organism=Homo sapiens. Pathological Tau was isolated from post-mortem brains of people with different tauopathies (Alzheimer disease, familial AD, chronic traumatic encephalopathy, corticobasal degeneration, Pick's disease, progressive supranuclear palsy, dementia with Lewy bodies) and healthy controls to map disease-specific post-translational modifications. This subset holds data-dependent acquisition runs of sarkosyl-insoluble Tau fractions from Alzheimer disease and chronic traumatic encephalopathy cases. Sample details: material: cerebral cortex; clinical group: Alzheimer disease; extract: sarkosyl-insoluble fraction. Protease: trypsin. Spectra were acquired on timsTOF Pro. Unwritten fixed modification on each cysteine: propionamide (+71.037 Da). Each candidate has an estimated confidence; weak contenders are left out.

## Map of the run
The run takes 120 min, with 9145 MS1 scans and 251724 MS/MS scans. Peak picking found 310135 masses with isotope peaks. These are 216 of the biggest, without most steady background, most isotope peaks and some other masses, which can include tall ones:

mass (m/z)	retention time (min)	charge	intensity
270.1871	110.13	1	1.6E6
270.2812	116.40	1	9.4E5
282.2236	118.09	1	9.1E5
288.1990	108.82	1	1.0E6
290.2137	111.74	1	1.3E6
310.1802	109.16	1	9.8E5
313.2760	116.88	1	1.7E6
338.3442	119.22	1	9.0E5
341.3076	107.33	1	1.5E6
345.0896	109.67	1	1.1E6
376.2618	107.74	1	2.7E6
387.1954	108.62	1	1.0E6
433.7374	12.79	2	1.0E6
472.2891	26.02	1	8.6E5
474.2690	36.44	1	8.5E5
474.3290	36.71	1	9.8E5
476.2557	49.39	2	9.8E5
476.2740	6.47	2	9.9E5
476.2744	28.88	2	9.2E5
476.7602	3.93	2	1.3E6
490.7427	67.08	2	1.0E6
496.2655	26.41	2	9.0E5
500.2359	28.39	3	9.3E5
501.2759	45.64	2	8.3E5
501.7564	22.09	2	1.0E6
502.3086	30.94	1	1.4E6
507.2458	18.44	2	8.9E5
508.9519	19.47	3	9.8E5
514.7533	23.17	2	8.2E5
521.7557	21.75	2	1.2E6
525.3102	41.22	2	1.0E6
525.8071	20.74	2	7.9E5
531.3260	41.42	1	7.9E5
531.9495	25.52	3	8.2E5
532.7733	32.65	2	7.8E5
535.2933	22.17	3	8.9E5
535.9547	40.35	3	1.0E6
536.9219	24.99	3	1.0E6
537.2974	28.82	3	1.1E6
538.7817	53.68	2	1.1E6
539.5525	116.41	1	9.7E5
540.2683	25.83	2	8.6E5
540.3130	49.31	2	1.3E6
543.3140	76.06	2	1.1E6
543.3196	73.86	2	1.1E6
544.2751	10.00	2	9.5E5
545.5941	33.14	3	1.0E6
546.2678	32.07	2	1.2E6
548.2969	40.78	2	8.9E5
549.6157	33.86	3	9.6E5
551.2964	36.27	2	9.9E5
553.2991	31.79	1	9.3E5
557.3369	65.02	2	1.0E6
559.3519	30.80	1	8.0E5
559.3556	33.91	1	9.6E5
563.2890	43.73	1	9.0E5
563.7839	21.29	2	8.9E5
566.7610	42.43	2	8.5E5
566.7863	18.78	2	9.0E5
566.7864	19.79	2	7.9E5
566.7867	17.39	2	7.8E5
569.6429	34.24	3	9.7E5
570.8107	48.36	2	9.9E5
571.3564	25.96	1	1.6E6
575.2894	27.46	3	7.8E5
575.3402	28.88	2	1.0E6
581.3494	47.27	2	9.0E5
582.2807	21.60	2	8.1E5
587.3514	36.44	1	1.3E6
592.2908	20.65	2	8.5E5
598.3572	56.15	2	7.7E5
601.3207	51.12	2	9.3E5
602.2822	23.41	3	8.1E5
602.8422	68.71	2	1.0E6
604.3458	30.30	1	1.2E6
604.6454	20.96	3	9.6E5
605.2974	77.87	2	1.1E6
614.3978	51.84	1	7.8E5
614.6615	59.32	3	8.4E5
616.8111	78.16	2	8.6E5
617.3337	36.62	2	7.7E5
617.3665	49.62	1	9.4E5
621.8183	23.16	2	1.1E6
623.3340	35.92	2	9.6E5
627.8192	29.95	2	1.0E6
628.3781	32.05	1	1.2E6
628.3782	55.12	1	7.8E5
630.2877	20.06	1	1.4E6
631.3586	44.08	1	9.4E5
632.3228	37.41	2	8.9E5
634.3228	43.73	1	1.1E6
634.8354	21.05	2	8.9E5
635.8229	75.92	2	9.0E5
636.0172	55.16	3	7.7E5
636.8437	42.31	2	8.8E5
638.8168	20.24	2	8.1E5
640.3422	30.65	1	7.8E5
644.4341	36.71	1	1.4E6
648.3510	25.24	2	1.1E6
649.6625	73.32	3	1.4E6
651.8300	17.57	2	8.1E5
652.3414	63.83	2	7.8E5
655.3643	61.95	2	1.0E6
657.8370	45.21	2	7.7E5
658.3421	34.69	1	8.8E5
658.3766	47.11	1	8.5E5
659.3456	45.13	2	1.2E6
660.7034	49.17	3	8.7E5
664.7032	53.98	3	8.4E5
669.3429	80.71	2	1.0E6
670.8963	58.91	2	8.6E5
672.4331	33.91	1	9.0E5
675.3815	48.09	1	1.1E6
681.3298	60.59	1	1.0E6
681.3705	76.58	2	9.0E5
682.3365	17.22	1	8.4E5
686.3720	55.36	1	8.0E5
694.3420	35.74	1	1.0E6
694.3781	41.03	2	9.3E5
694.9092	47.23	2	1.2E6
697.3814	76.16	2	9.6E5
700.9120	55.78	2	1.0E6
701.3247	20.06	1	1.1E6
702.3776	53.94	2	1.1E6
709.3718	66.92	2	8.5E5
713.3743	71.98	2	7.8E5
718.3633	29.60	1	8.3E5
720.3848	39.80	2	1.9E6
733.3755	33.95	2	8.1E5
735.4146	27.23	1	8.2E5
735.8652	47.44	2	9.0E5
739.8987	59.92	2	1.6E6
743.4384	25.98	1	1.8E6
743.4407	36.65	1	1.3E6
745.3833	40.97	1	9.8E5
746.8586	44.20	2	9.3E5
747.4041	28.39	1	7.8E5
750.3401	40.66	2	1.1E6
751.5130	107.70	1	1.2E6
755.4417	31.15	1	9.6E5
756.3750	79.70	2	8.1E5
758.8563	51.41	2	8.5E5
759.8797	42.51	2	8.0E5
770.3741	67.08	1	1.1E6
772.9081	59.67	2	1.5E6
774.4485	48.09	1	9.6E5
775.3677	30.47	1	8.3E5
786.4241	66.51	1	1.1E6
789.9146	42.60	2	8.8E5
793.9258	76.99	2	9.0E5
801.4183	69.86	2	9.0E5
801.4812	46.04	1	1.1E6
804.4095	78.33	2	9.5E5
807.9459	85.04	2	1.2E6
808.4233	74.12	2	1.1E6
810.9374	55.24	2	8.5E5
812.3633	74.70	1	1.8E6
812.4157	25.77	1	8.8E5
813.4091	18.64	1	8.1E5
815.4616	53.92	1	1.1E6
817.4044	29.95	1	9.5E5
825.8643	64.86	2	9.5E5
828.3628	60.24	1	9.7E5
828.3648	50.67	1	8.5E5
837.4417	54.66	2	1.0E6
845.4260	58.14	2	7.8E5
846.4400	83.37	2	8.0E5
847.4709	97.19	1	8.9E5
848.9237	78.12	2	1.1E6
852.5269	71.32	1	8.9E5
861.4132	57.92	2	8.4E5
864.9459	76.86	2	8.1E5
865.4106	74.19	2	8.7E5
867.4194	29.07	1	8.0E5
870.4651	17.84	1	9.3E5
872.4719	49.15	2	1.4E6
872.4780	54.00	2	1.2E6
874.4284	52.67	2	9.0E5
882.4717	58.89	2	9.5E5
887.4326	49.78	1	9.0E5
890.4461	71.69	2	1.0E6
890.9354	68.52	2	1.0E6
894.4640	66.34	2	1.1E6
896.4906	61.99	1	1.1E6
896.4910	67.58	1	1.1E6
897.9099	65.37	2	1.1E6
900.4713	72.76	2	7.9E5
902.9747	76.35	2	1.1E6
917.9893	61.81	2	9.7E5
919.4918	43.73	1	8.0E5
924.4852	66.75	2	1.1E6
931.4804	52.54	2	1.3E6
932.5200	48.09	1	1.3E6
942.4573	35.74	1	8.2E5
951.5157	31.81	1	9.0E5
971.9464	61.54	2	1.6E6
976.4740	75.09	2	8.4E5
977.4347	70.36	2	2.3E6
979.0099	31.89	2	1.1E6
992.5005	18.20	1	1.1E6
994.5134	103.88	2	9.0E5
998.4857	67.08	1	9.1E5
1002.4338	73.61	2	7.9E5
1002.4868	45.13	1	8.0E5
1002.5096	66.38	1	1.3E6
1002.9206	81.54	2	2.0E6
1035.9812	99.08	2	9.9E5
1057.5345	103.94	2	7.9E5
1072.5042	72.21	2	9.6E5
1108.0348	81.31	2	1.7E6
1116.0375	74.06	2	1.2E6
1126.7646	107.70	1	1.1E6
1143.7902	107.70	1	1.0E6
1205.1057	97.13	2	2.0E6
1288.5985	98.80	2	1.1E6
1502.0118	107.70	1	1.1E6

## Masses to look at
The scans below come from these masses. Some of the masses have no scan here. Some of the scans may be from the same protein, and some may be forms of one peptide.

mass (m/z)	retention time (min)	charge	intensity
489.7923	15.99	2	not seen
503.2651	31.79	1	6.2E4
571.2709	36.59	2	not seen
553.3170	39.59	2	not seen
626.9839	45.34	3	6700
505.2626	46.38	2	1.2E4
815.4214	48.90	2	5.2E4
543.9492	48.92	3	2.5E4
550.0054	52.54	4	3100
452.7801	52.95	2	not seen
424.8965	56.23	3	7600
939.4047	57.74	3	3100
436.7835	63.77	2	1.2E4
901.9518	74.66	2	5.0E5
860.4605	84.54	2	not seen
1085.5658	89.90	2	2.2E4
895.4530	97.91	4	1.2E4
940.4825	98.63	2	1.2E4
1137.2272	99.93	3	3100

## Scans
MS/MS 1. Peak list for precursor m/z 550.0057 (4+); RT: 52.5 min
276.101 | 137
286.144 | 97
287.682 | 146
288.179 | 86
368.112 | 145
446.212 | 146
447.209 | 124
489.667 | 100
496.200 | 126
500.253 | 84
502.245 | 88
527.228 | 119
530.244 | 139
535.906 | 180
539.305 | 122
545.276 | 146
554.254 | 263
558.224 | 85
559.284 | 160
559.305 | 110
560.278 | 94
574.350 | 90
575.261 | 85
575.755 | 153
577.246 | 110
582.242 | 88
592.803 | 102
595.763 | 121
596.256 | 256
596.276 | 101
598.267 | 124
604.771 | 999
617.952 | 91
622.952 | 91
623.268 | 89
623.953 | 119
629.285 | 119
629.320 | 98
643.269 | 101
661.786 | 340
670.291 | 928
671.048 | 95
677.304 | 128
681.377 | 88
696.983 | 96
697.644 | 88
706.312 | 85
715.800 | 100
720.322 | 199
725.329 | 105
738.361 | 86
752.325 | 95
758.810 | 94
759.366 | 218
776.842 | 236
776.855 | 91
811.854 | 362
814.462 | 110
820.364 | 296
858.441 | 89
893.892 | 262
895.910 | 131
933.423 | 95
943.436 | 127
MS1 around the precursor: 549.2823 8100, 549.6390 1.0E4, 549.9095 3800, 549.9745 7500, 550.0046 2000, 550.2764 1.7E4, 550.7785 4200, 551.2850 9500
Peak labels: 574.350: y4, 933.423: y7, 554.254: y8^2+, 604.771: y9^2+, 670.291: y10^2+, 776.842: y12^2+, 820.364: y13^2+, 893.892: y14^2+, 596.276: y14^3+, 759.366: b7, 858.441: b8, 595.763: y9-H2O^2+, 596.256: y9-NH3^2+, 661.786: y10-NH3^2+, 811.854: y13-NH3^2+, 276.101: int(TC), 545.276: int(PFSNV)
Best hit: AEIPFSNVMTCEDDDKRR (prob. 0.99)
Protein: Adenylate cyclase type 1 (ADCY1, Q08828)

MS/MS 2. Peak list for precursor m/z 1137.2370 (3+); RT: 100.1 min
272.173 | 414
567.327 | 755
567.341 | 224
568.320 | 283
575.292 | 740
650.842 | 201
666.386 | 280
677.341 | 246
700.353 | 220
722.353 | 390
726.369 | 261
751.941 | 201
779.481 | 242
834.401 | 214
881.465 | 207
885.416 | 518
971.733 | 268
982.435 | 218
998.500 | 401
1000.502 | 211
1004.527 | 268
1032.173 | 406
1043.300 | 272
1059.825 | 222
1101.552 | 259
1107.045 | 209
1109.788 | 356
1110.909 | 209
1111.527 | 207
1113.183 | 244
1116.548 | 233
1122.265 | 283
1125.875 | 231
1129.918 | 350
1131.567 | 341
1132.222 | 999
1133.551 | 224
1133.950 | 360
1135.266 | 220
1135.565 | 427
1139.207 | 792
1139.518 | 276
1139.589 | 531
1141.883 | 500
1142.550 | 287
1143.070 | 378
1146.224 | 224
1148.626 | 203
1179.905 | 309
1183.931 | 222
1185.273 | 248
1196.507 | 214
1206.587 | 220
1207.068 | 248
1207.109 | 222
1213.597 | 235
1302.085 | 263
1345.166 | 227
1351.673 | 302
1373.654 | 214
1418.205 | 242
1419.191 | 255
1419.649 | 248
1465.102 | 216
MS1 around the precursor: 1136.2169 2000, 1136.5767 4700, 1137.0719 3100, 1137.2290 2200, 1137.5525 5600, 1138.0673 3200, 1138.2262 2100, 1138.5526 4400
Peak labels: 567.327: y5, 779.481: y7, 1206.587: y22^2+, 1418.205: y25^2+, 722.353: b6, 885.416: b7, 998.500: b8
Best hit: LGFQEFYIQGGDWGSLICTNMAQLVPSHVK (prob. 0.90)
Protein: Epoxide hydrolase 1 (EPHX1, P07099)

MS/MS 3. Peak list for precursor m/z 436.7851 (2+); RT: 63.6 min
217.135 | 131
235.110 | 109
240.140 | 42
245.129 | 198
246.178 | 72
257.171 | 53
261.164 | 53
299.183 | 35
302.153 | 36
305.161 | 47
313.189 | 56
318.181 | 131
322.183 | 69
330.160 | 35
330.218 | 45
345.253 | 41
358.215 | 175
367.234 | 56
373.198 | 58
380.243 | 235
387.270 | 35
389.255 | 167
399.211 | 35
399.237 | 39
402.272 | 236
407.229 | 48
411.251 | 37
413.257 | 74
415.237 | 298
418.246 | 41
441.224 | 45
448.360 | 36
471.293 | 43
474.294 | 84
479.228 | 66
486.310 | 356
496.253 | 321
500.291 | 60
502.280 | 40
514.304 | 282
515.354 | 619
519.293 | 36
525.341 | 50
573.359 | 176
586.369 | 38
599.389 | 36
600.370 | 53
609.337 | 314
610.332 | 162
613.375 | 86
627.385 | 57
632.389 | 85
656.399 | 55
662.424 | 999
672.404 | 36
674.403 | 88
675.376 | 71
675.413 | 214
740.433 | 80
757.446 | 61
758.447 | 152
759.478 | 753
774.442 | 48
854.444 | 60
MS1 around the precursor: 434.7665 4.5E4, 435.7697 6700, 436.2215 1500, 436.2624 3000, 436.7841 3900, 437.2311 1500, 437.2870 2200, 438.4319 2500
Peak labels: 246.178: y2, 345.253: y3, 402.272: y4, 515.354: y5, 662.424: y6, 759.478: y7, 380.243: y7^2+, 358.215: b3, 471.293: b4, 627.385: b6, 330.218: a3, 599.389: a6, 318.181: int(FIG), 415.237: int(PFIG), 514.304: int(PFIGV), 613.375: int(PFIGVV)
Best hit: IPFIGVVK (prob. 0.99)
Protein: Phosphofurin acidic cluster sorting protein 1 (PACS1, Q6VY07)

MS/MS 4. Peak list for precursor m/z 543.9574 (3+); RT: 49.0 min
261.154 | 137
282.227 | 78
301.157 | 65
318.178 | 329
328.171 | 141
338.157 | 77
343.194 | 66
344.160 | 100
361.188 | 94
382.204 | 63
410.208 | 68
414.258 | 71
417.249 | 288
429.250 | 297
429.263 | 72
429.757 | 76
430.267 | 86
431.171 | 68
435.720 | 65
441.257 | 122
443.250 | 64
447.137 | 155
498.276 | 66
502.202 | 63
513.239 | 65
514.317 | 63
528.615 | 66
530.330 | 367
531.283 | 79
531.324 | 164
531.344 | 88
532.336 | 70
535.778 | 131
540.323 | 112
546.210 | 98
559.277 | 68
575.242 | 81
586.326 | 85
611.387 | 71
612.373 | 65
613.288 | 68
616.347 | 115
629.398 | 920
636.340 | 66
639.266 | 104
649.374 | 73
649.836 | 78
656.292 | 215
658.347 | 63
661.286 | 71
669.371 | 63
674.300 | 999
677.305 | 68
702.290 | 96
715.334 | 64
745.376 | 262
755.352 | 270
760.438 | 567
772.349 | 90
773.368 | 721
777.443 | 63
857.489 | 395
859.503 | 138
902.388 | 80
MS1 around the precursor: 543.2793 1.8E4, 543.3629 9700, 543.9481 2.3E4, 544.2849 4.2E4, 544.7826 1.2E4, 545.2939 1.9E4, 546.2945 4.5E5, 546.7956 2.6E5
Peak labels: 261.154: y2, 318.178: y3, 417.249: y4, 530.330: y5, 629.398: y6, 760.438: y7, 857.489: y8, 429.250: y8^2+, 343.194: b3, 559.277: b5, 674.300: b6, 773.368: b7, 435.720: b8^2+, 612.373: y6-NH3, 656.292: b6-H2O, 755.352: b7-H2O, 745.376: a7, 328.171: int(VPM), 447.137: int(DSED), 540.323: int(PMVLV)
Best hit: VKDSEDVPMVLVGNK (prob. 0.99)
Protein: GTPase KRas (KRAS, P01116)

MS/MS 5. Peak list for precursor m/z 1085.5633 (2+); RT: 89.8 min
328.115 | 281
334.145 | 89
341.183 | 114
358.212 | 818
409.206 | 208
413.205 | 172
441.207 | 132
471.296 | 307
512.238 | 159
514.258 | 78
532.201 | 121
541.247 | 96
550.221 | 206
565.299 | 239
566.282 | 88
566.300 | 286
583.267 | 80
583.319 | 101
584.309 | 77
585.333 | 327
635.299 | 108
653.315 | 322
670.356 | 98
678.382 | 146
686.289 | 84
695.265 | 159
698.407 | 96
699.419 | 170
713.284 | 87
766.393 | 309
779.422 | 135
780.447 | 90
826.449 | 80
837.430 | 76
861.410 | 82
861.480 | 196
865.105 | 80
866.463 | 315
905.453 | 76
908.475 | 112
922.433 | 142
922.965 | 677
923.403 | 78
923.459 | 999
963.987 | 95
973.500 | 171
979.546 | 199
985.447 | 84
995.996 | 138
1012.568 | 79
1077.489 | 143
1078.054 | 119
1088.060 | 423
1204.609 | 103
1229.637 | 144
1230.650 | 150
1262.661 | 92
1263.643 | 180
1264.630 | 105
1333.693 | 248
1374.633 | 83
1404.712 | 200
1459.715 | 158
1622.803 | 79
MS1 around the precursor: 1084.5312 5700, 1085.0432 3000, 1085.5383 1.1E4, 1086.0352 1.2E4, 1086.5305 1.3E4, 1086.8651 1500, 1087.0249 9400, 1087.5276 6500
Peak labels: 358.212: y3, 585.333: y5, 779.422: y7, 866.463: y8, 979.546: y9, 409.206: b3, 341.183: y3-NH3, 1374.633: b11-NH3
Best hit: DHREDVYLYISGHLNPNK (prob. 0.45); or LVNAAGSGRLQNGQNGERATR with an M+1 precursor (prob. 0.05)
More than one sequence is compatible with the scan.
Protein: Uncharacterized protein C6orf118 (C6orf118, Q5T5N4), if the peptide is right
Looks chimeric with: FADDTYTESYISTIGVDFK (2+, m/z 1086.51): 334.145: b3, 550.221: b5, 713.284: b6, 1622.803: y14

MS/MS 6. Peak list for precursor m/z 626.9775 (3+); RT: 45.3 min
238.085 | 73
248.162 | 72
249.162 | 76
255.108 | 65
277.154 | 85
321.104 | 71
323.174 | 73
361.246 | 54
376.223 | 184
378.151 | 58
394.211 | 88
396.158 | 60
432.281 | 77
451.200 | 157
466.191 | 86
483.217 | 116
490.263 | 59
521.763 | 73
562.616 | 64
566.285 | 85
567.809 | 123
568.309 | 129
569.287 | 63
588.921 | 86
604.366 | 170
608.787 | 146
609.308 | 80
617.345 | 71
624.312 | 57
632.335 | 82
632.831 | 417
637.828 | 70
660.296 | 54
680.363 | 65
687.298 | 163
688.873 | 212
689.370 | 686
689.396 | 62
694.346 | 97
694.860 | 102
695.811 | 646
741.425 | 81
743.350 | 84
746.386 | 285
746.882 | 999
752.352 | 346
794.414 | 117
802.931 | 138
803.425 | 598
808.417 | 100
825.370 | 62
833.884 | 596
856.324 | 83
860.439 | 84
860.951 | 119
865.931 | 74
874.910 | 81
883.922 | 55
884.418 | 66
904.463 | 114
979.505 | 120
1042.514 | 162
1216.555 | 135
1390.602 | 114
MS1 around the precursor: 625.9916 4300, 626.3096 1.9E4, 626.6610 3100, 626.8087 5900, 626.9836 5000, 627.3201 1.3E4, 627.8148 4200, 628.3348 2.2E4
Peak labels: 248.162: y2, 361.246: y3, 432.281: y4, 604.366: y6, 741.425: y7, 1042.514: y10, 521.763: y10^2+, 1216.555: y11, 608.787: y11^2+, 1390.602: y12, 695.811: y12^2+, 752.352: y13^2+, 833.884: y14^2+, 376.223: b3, 687.298: y12-NH3^2+, 743.350: y13-H2O^2+, 825.370: y14-NH3^2+, 874.910: y15-NH3^2+, 451.200: int(YIC)
Best hit: IVYICCGEDHTAALTK (prob. 0.99)
Protein: Probable E3 ubiquitin-protein ligase HERC4 (HERC4, Q5GLZ8)

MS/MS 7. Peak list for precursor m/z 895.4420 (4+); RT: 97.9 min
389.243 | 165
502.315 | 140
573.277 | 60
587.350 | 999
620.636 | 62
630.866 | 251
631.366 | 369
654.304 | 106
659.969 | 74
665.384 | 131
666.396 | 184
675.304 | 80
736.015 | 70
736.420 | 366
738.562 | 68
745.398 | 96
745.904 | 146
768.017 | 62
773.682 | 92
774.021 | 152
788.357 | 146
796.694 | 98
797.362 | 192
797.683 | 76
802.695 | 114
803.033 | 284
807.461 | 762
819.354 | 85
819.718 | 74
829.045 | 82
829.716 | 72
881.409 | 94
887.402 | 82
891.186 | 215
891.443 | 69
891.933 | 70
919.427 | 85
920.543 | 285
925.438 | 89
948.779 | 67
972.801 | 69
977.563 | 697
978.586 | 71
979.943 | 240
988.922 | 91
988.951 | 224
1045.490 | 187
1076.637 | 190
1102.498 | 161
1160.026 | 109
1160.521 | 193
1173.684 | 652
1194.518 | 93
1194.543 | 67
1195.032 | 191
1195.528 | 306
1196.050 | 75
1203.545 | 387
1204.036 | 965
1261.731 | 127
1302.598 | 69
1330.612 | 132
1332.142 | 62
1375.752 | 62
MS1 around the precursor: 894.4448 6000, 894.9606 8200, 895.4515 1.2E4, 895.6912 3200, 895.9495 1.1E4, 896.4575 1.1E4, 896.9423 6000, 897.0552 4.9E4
Peak labels: 389.243: y3, 502.315: y4, 665.384: y5, 736.420: y6, 807.461: y7, 920.543: y8, 977.563: y9, 1076.637: y10, 1173.684: y11, 587.350: y11^2+, 630.866: y12^2+, 1375.752: y13, 745.398: y14^2+, 675.304: b11^2+, 881.409: b15^2+, 988.951: b18^2+, 1045.490: b19^2+, 1102.498: b20^2+, 1160.026: b21^2+, 773.682: b21^3+, 1203.545: b22^2+, 802.695: b22^3+, 979.943: b18-H2O^2+, 1194.543: b22-H2O^2+, 1195.032: b22-NH3^2+, 891.186: precursor-NH3^4+, 631.366: y12^2+ 13C, 745.904: y14^2+ 13C, 774.021: b21^3+ 13C, 803.033: b22^3+ 13C, 891.443: precursor-NH3^4+ 13C, 1160.521: b21^2+ 13C, 1195.528: b22-NH3^2+ 13C, 1204.036: b22^2+ 13C
Best hit: ESGYMHIQCTKPDTVGSALNDSPVGLAAYILEK (prob. 0.90)
Protein: Epoxide hydrolase 1 (EPHX1, P07099)

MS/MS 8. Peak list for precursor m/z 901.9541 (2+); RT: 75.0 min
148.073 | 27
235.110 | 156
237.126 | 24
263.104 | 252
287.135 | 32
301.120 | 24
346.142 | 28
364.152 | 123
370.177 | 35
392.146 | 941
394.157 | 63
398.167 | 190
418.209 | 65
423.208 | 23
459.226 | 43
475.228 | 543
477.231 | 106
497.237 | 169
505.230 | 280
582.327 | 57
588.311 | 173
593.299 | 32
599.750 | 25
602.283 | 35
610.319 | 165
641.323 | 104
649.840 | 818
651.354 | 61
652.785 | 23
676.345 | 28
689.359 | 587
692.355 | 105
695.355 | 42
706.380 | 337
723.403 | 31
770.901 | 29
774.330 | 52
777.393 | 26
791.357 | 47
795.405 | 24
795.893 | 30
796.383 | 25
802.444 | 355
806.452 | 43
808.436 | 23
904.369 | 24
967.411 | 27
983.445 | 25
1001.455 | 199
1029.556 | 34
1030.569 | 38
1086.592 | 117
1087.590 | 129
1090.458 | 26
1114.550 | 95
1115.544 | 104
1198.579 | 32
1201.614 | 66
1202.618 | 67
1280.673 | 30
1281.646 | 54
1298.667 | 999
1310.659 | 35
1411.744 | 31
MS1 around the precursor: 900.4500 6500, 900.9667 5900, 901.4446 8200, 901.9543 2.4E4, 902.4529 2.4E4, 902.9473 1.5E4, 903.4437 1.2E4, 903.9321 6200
Peak labels: 1298.667: y10, 649.840: y10^2+, 1411.744: y11, 706.380: y11^2+, 770.901: y12^2+, 263.104: b2, 392.146: b3, 505.230: b4, 1280.673: y10-H2O, 1281.646: y10-NH3, 641.323: y10-NH3^2+, 235.110: a2, 364.152: a3, 477.231: a4
Best hit: FDELATENHCRRIK (prob. 0.60)
Protein: Adenylate cyclase type 1 (ADCY1, Q08828), if the peptide is right

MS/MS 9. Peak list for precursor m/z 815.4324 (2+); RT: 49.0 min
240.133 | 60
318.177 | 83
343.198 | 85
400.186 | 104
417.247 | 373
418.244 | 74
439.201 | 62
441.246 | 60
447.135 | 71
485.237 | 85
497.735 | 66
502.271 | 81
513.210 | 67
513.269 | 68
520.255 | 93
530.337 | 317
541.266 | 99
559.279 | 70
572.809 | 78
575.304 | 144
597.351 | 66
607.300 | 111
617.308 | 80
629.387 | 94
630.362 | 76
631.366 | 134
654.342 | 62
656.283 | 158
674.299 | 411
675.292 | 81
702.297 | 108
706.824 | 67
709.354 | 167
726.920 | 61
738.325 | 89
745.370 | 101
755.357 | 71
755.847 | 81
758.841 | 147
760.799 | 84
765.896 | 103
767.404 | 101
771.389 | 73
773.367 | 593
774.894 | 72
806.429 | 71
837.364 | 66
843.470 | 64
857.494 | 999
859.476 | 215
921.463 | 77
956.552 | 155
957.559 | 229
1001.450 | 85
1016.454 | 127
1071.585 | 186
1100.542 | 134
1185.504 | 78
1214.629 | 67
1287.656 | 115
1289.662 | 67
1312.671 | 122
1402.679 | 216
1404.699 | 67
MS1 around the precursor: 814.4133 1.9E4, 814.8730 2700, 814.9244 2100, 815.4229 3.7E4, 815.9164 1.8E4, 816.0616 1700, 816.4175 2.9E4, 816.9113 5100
Same neutral mass as scan 4, in a different charge state and at about the same time. Recurring here: scan 4's b5, b6, b7, y3, y4, y5, y6 and y8.
Peak labels: 318.177: y3, 417.247: y4, 530.337: y5, 629.387: y6, 857.494: y8, 956.552: y9, 1071.585: y10, 1287.656: y12, 1402.679: y13, 765.896: y14^2+, 343.198: b3, 559.279: b5, 674.299: b6, 773.367: b7, 1001.450: b9, 1100.542: b10, 607.300: b11^2+, 1312.671: b12, 541.266: b5-H2O, 656.283: b6-H2O, 755.357: b7-H2O, 745.370: a7, 806.429: precursor-H2O^2+, 447.135: int(DSED)
Best hit: VKDSEDVPMVLVGNK (prob. 0.99)
Protein: GTPase KRas (KRAS, P01116)

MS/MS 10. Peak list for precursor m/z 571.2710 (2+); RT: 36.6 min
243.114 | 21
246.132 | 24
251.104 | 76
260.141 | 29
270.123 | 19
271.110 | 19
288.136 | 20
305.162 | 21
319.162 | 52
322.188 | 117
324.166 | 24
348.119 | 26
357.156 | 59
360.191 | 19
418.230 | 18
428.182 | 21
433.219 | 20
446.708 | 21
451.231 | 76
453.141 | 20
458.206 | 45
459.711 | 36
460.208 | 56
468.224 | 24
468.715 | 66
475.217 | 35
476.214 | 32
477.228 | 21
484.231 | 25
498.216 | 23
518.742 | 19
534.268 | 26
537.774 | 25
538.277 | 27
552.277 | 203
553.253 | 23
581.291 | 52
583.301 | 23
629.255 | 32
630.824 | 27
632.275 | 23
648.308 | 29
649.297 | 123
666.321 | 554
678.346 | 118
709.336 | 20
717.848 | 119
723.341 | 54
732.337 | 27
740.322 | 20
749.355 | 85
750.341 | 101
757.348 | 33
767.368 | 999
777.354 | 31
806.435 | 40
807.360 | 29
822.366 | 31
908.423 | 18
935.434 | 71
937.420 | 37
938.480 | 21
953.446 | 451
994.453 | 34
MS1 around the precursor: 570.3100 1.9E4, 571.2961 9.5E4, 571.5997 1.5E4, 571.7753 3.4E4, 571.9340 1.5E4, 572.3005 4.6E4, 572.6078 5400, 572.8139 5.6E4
Peak labels: 322.188: y2, 451.231: y3, 552.277: y4, 666.321: y5, 767.368: y6, 953.446: y7, 477.228: y7^2+, 476.214: b4, 305.162: y2-NH3, 433.219: y3-H2O, 534.268: y4-H2O, 648.308: y5-H2O, 649.297: y5-NH3, 749.355: y6-H2O, 750.341: y6-NH3, 935.434: y7-H2O, 468.224: y7-H2O^2+, 468.715: y7-NH3^2+, 518.742: y8-H2O^2+, 357.156: b3-H2O, 458.206: b4-H2O, 260.141: int(TW-CO), 270.123: int(TW-H2O), 288.136: int(TW)
Best hit: STWTNTEFR (prob. 0.99)
Protein: Epoxide hydrolase 1 (EPHX1, P07099)

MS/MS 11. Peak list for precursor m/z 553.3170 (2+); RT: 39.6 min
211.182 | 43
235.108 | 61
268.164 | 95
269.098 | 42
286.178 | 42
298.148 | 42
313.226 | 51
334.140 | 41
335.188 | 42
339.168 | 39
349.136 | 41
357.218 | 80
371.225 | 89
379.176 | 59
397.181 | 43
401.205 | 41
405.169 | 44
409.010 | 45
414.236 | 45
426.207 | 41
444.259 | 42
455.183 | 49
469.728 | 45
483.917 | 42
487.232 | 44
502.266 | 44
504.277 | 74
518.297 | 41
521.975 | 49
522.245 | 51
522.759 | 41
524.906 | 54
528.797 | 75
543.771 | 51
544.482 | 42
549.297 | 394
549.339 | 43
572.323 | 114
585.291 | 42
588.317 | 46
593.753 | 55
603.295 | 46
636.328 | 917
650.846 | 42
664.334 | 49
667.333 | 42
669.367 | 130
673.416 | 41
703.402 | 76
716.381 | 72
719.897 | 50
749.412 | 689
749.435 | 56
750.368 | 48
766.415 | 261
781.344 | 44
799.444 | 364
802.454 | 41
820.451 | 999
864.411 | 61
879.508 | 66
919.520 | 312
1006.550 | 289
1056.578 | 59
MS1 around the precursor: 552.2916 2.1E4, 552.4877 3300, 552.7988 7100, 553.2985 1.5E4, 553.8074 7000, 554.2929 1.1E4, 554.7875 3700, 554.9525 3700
Peak labels: 549.297: y5, 636.328: y6, 749.412: y7, 820.451: y8, 919.520: y9, 1006.550: y10, 286.178: b3, 444.259: y4-H2O, 268.164: b3-H2O, 349.136: int(SSSS), 371.225: int(SVAL)
Best hit: VSVALSSSSIR (prob. 0.99)
Protein: NudC domain-containing protein 3 (NUDCD3, Q8IVD9)

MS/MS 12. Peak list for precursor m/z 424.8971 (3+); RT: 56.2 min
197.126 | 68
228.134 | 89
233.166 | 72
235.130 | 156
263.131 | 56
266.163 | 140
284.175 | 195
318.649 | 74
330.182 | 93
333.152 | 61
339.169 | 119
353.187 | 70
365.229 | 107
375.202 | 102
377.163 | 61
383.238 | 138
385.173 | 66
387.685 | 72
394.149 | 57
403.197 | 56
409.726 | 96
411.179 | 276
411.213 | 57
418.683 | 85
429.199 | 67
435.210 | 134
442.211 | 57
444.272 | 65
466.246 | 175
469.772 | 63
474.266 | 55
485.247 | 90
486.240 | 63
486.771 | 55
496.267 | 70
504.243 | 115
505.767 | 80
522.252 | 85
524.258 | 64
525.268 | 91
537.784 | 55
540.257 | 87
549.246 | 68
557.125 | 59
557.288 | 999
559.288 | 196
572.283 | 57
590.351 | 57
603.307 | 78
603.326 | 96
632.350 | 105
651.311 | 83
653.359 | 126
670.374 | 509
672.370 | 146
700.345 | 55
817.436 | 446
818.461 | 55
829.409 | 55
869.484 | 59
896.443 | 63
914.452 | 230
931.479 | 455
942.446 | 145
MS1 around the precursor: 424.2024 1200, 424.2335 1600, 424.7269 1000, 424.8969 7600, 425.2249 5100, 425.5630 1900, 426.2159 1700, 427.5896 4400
Peak labels: 284.175: y2, 383.238: y3, 557.288: y4, 670.374: y5, 817.436: y6, 931.479: y7, 466.246: y7^2+, 603.307: b5, 266.163: y2-H2O, 365.229: y3-H2O, 540.257: y4-NH3, 914.452: y7-NH3, 228.134: int(IN), 375.202: int(INF), 411.179: int(CVH), 504.243: int(EINF), 549.246: int(NFLC)
Best hit: VEINFLCVHK (prob. 0.99)
Protein: Glycylpeptide N-tetradecanoyltransferase 1 (NMT1, P30419) (or a close relative)

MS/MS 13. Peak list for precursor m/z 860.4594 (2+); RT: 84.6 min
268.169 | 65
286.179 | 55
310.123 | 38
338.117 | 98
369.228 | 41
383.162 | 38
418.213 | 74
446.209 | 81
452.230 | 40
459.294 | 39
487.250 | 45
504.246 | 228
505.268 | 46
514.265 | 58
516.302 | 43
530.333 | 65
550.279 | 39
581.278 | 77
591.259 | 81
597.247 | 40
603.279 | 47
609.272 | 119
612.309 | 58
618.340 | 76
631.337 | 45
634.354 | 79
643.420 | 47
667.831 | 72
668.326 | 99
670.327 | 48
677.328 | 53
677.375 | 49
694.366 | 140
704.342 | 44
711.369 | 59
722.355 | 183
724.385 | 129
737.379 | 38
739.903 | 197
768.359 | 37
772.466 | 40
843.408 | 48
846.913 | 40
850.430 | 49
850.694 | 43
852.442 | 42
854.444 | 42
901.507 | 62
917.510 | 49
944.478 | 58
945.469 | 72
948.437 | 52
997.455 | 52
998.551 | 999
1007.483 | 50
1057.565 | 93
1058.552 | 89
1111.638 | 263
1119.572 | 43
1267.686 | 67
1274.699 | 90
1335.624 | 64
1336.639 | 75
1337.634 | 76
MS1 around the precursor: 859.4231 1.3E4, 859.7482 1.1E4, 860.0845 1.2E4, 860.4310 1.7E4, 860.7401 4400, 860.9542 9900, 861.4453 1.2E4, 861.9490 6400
Peak labels: 459.294: y4, 530.333: y5, 643.420: y6, 772.466: y7, 901.507: y8, 998.551: y9, 1111.638: y10, 1274.699: y11, 446.209: b4, 609.272: b5, 722.355: b6, 948.437: b8, 591.259: b5-H2O, 704.342: b6-H2O, 418.213: a4, 581.278: a5, 694.366: a6
Best hit: TGLCYLPEELAALQK (prob. 0.99)
Protein: Protein flightless-1 homolog (FLII, Q13045)

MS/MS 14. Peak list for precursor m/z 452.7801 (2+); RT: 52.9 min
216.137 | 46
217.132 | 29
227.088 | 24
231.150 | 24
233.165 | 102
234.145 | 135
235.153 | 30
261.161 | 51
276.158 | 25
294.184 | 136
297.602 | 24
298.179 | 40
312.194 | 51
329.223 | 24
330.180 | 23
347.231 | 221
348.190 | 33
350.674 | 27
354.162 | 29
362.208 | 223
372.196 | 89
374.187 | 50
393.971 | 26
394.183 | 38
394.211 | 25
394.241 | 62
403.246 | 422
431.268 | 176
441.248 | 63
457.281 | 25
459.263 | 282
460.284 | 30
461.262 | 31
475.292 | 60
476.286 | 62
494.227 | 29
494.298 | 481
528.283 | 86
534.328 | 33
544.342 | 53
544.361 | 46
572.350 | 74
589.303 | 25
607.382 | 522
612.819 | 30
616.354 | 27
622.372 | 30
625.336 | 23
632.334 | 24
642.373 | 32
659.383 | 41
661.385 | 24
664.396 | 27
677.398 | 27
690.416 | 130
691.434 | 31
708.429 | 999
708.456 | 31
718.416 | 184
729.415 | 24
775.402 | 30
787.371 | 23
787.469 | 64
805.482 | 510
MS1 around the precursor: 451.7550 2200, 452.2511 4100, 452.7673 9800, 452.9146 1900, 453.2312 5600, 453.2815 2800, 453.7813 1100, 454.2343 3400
Peak labels: 234.145: y2, 347.231: y3, 494.298: y4, 607.382: y5, 708.429: y6, 805.482: y7, 403.246: y7^2+, 298.179: b3, 216.137: y2-H2O, 329.223: y3-H2O, 476.286: y4-H2O, 690.416: y6-H2O, 787.469: y7-H2O, 394.241: y7-H2O^2+, 233.165: int(IF-CO), 261.161: int(IF), 294.184: int(PTI-H2O), 312.194: int(PTI), 330.180: int(FLS-H2O), 348.190: int(FLS), 362.208: int(TIF), 459.263: int(PTIF), 475.292: int(TIFL)
Best hit: VPTIFLSK (prob. 0.95)
Protein: Phosphofurin acidic cluster sorting protein 1 (PACS1, Q6VY07)

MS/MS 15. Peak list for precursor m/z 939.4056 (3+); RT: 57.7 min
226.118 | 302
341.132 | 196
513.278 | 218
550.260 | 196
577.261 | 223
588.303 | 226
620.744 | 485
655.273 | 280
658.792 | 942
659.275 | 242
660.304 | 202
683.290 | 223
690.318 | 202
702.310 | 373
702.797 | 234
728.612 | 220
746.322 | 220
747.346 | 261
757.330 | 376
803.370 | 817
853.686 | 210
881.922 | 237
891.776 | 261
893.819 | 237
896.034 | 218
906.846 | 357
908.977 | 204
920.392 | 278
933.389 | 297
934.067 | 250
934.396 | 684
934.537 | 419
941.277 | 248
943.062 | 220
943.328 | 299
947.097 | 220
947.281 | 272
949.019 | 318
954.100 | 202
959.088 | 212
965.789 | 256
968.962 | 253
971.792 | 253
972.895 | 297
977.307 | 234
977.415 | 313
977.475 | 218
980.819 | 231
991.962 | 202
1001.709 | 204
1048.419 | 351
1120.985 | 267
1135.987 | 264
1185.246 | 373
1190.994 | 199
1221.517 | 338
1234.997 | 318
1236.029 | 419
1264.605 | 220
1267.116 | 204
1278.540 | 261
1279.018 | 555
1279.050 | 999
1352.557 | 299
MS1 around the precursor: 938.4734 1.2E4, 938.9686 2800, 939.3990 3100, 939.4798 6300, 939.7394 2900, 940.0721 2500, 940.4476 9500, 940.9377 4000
Peak labels: 803.370: y7, 977.415: y8, 658.792: y11^2+, 702.310: y12^2+, 1234.997: y22^2+, 1278.540: y23^2+, 577.261: b6, 920.392: b17^2+, 655.273: b12-NH3^2+, 933.389: precursor-H2O^3+
Best hit: IFSGGDQSFSHYSSPQNCGPPDDFR (prob. 0.90)
Protein: Probable E3 ubiquitin-protein ligase HERC4 (HERC4, Q5GLZ8)

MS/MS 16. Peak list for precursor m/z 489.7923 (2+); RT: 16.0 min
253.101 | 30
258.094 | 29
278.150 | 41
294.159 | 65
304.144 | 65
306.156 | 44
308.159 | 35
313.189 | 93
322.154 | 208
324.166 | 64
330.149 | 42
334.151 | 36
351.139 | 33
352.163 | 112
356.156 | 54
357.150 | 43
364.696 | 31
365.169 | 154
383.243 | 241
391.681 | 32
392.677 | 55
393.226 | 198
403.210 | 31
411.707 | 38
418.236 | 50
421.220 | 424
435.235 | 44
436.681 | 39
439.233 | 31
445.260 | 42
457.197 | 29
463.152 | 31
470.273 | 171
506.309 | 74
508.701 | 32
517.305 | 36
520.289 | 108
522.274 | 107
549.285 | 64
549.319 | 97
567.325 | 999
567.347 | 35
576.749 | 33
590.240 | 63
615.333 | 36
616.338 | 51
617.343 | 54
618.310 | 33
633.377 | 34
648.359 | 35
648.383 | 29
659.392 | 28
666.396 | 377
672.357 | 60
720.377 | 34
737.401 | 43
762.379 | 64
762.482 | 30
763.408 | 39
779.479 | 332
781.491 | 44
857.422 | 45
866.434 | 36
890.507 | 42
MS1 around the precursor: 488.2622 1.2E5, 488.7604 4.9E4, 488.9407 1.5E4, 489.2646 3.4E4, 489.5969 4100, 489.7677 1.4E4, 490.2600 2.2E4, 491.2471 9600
Peak labels: 383.243: y3, 470.273: y4, 567.325: y5, 666.396: y6, 779.479: y7, 313.189: b3, 549.319: y5-H2O, 648.383: y6-H2O, 890.507: y8-NH3, 445.260: y8-H2O^2+, 304.144: int(PSH-H2O), 306.156: int(SHV-H2O), 322.154: int(PSH), 324.166: int(SHV), 421.220: int(VPSH)
Best hit: AQLVPSHVK (prob. 0.99)
Protein: Epoxide hydrolase 1 (EPHX1, P07099)

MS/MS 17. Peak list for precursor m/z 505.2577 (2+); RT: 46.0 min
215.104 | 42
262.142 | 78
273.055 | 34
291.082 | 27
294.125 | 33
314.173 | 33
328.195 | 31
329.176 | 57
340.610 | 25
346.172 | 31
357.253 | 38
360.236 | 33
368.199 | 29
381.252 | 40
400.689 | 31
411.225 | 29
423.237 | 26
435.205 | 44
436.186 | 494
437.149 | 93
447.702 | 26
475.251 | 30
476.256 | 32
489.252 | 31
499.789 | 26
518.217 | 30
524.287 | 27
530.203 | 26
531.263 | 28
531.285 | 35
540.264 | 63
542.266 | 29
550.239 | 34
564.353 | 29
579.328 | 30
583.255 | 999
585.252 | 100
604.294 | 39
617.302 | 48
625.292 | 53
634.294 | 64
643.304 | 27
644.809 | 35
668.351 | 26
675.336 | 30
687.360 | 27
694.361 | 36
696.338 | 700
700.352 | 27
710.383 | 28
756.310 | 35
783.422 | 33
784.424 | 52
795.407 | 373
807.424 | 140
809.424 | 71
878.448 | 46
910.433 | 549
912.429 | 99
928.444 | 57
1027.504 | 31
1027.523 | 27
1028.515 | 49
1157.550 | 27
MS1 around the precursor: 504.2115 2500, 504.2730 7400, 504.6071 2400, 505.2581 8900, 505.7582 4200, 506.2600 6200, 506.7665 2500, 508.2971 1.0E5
Peak labels: 262.142: y2, 436.186: y3, 583.255: y4, 696.338: y5, 795.407: y6, 910.433: y7, 215.104: b2, 314.173: b3, 435.205: int(IFC), 437.149: int(FCD)
Best hit: VDVIFCDK (prob. 0.99)
Protein: Ubiquitin carboxyl-terminal hydrolase 7 (USP7, Q93009)

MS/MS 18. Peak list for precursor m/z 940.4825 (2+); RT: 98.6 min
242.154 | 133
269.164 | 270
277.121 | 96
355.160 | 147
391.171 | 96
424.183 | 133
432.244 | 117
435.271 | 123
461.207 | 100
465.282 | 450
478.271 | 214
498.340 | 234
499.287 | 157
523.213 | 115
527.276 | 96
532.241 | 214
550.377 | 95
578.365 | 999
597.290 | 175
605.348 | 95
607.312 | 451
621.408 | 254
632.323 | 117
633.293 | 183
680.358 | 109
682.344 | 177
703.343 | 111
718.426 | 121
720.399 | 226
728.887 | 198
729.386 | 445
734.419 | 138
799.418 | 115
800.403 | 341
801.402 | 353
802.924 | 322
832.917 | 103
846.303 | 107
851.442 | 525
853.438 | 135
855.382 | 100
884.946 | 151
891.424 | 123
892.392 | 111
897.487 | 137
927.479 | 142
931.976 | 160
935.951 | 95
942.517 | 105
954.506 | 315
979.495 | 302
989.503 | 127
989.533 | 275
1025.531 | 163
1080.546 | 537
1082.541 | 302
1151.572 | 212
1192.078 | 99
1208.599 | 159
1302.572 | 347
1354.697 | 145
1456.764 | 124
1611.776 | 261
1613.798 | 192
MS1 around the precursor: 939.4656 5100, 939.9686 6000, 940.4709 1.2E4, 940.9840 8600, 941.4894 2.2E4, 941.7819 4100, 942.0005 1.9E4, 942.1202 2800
Peak labels: 989.533: y8, 680.358: y11^2+, 1456.764: y12, 728.887: y12^2+, 277.121: b2, 424.183: b3, 891.424: b7, 931.976: precursor-NH3^2+
Best hit: FEFPEQLPLDEFLQK (prob. 0.90)
Protein: Ubiquitin carboxyl-terminal hydrolase 7 (USP7, Q93009)

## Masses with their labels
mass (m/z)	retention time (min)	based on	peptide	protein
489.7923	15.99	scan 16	AQLVPSHVK	EPHX1
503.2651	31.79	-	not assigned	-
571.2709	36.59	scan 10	STWTNTEFR	EPHX1
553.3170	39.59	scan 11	VSVALSSSSIR	NUDCD3
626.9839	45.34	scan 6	IVYICCGEDHTAALTK	HERC4
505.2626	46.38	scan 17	VDVIFCDK	USP7
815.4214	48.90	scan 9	VKDSEDVPMVLVGNK	KRAS
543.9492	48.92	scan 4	VKDSEDVPMVLVGNK	KRAS
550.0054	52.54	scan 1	AEIPFSNVMTCEDDDKRR	ADCY1
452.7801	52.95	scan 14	VPTIFLSK	PACS1
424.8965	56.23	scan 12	VEINFLCVHK	NMT1 (or a close relative)
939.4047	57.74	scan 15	IFSGGDQSFSHYSSPQNCGPPDDFR	HERC4
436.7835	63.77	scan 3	IPFIGVVK	PACS1
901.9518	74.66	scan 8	FDELATENHCRRIK (uncertain)	ADCY1, if the peptide is right
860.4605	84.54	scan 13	TGLCYLPEELAALQK	FLII
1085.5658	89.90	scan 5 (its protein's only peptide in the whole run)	DHREDVYLYISGHLNPNK (only a guess)	C6orf118, if the peptide is right (rests on one peptide)
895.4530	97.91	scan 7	ESGYMHIQCTKPDTVGSALNDSPVGLAAYILEK	EPHX1
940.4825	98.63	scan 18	FEFPEQLPLDEFLQK	USP7
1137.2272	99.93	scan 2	LGFQEFYIQGGDWGSLICTNMAQLVPSHVK	EPHX1

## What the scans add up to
- Scans 2, 7, 10 and 16: 4 peptides of Epoxide hydrolase 1 (EPHX1, P07099). These scans cover residues 215-244, 296-328 and 330-338 of its 455 residues.
- Scans 3 and 14: 2 peptides of Phosphofurin acidic cluster sorting protein 1 (PACS1, Q6VY07). These scans cover residues 746-753 and 886-893 of its 963 residues.
- Scans 6 and 15: 2 peptides of Probable E3 ubiquitin-protein ligase HERC4 (HERC4, Q5GLZ8). These scans cover residues 244-259 and 367-391 of its 1057 residues.
- Scans 17 and 18: 2 peptides of Ubiquitin carboxyl-terminal hydrolase 7 (USP7, Q93009). These scans cover residues 425-439 and 794-801 of its 1102 residues.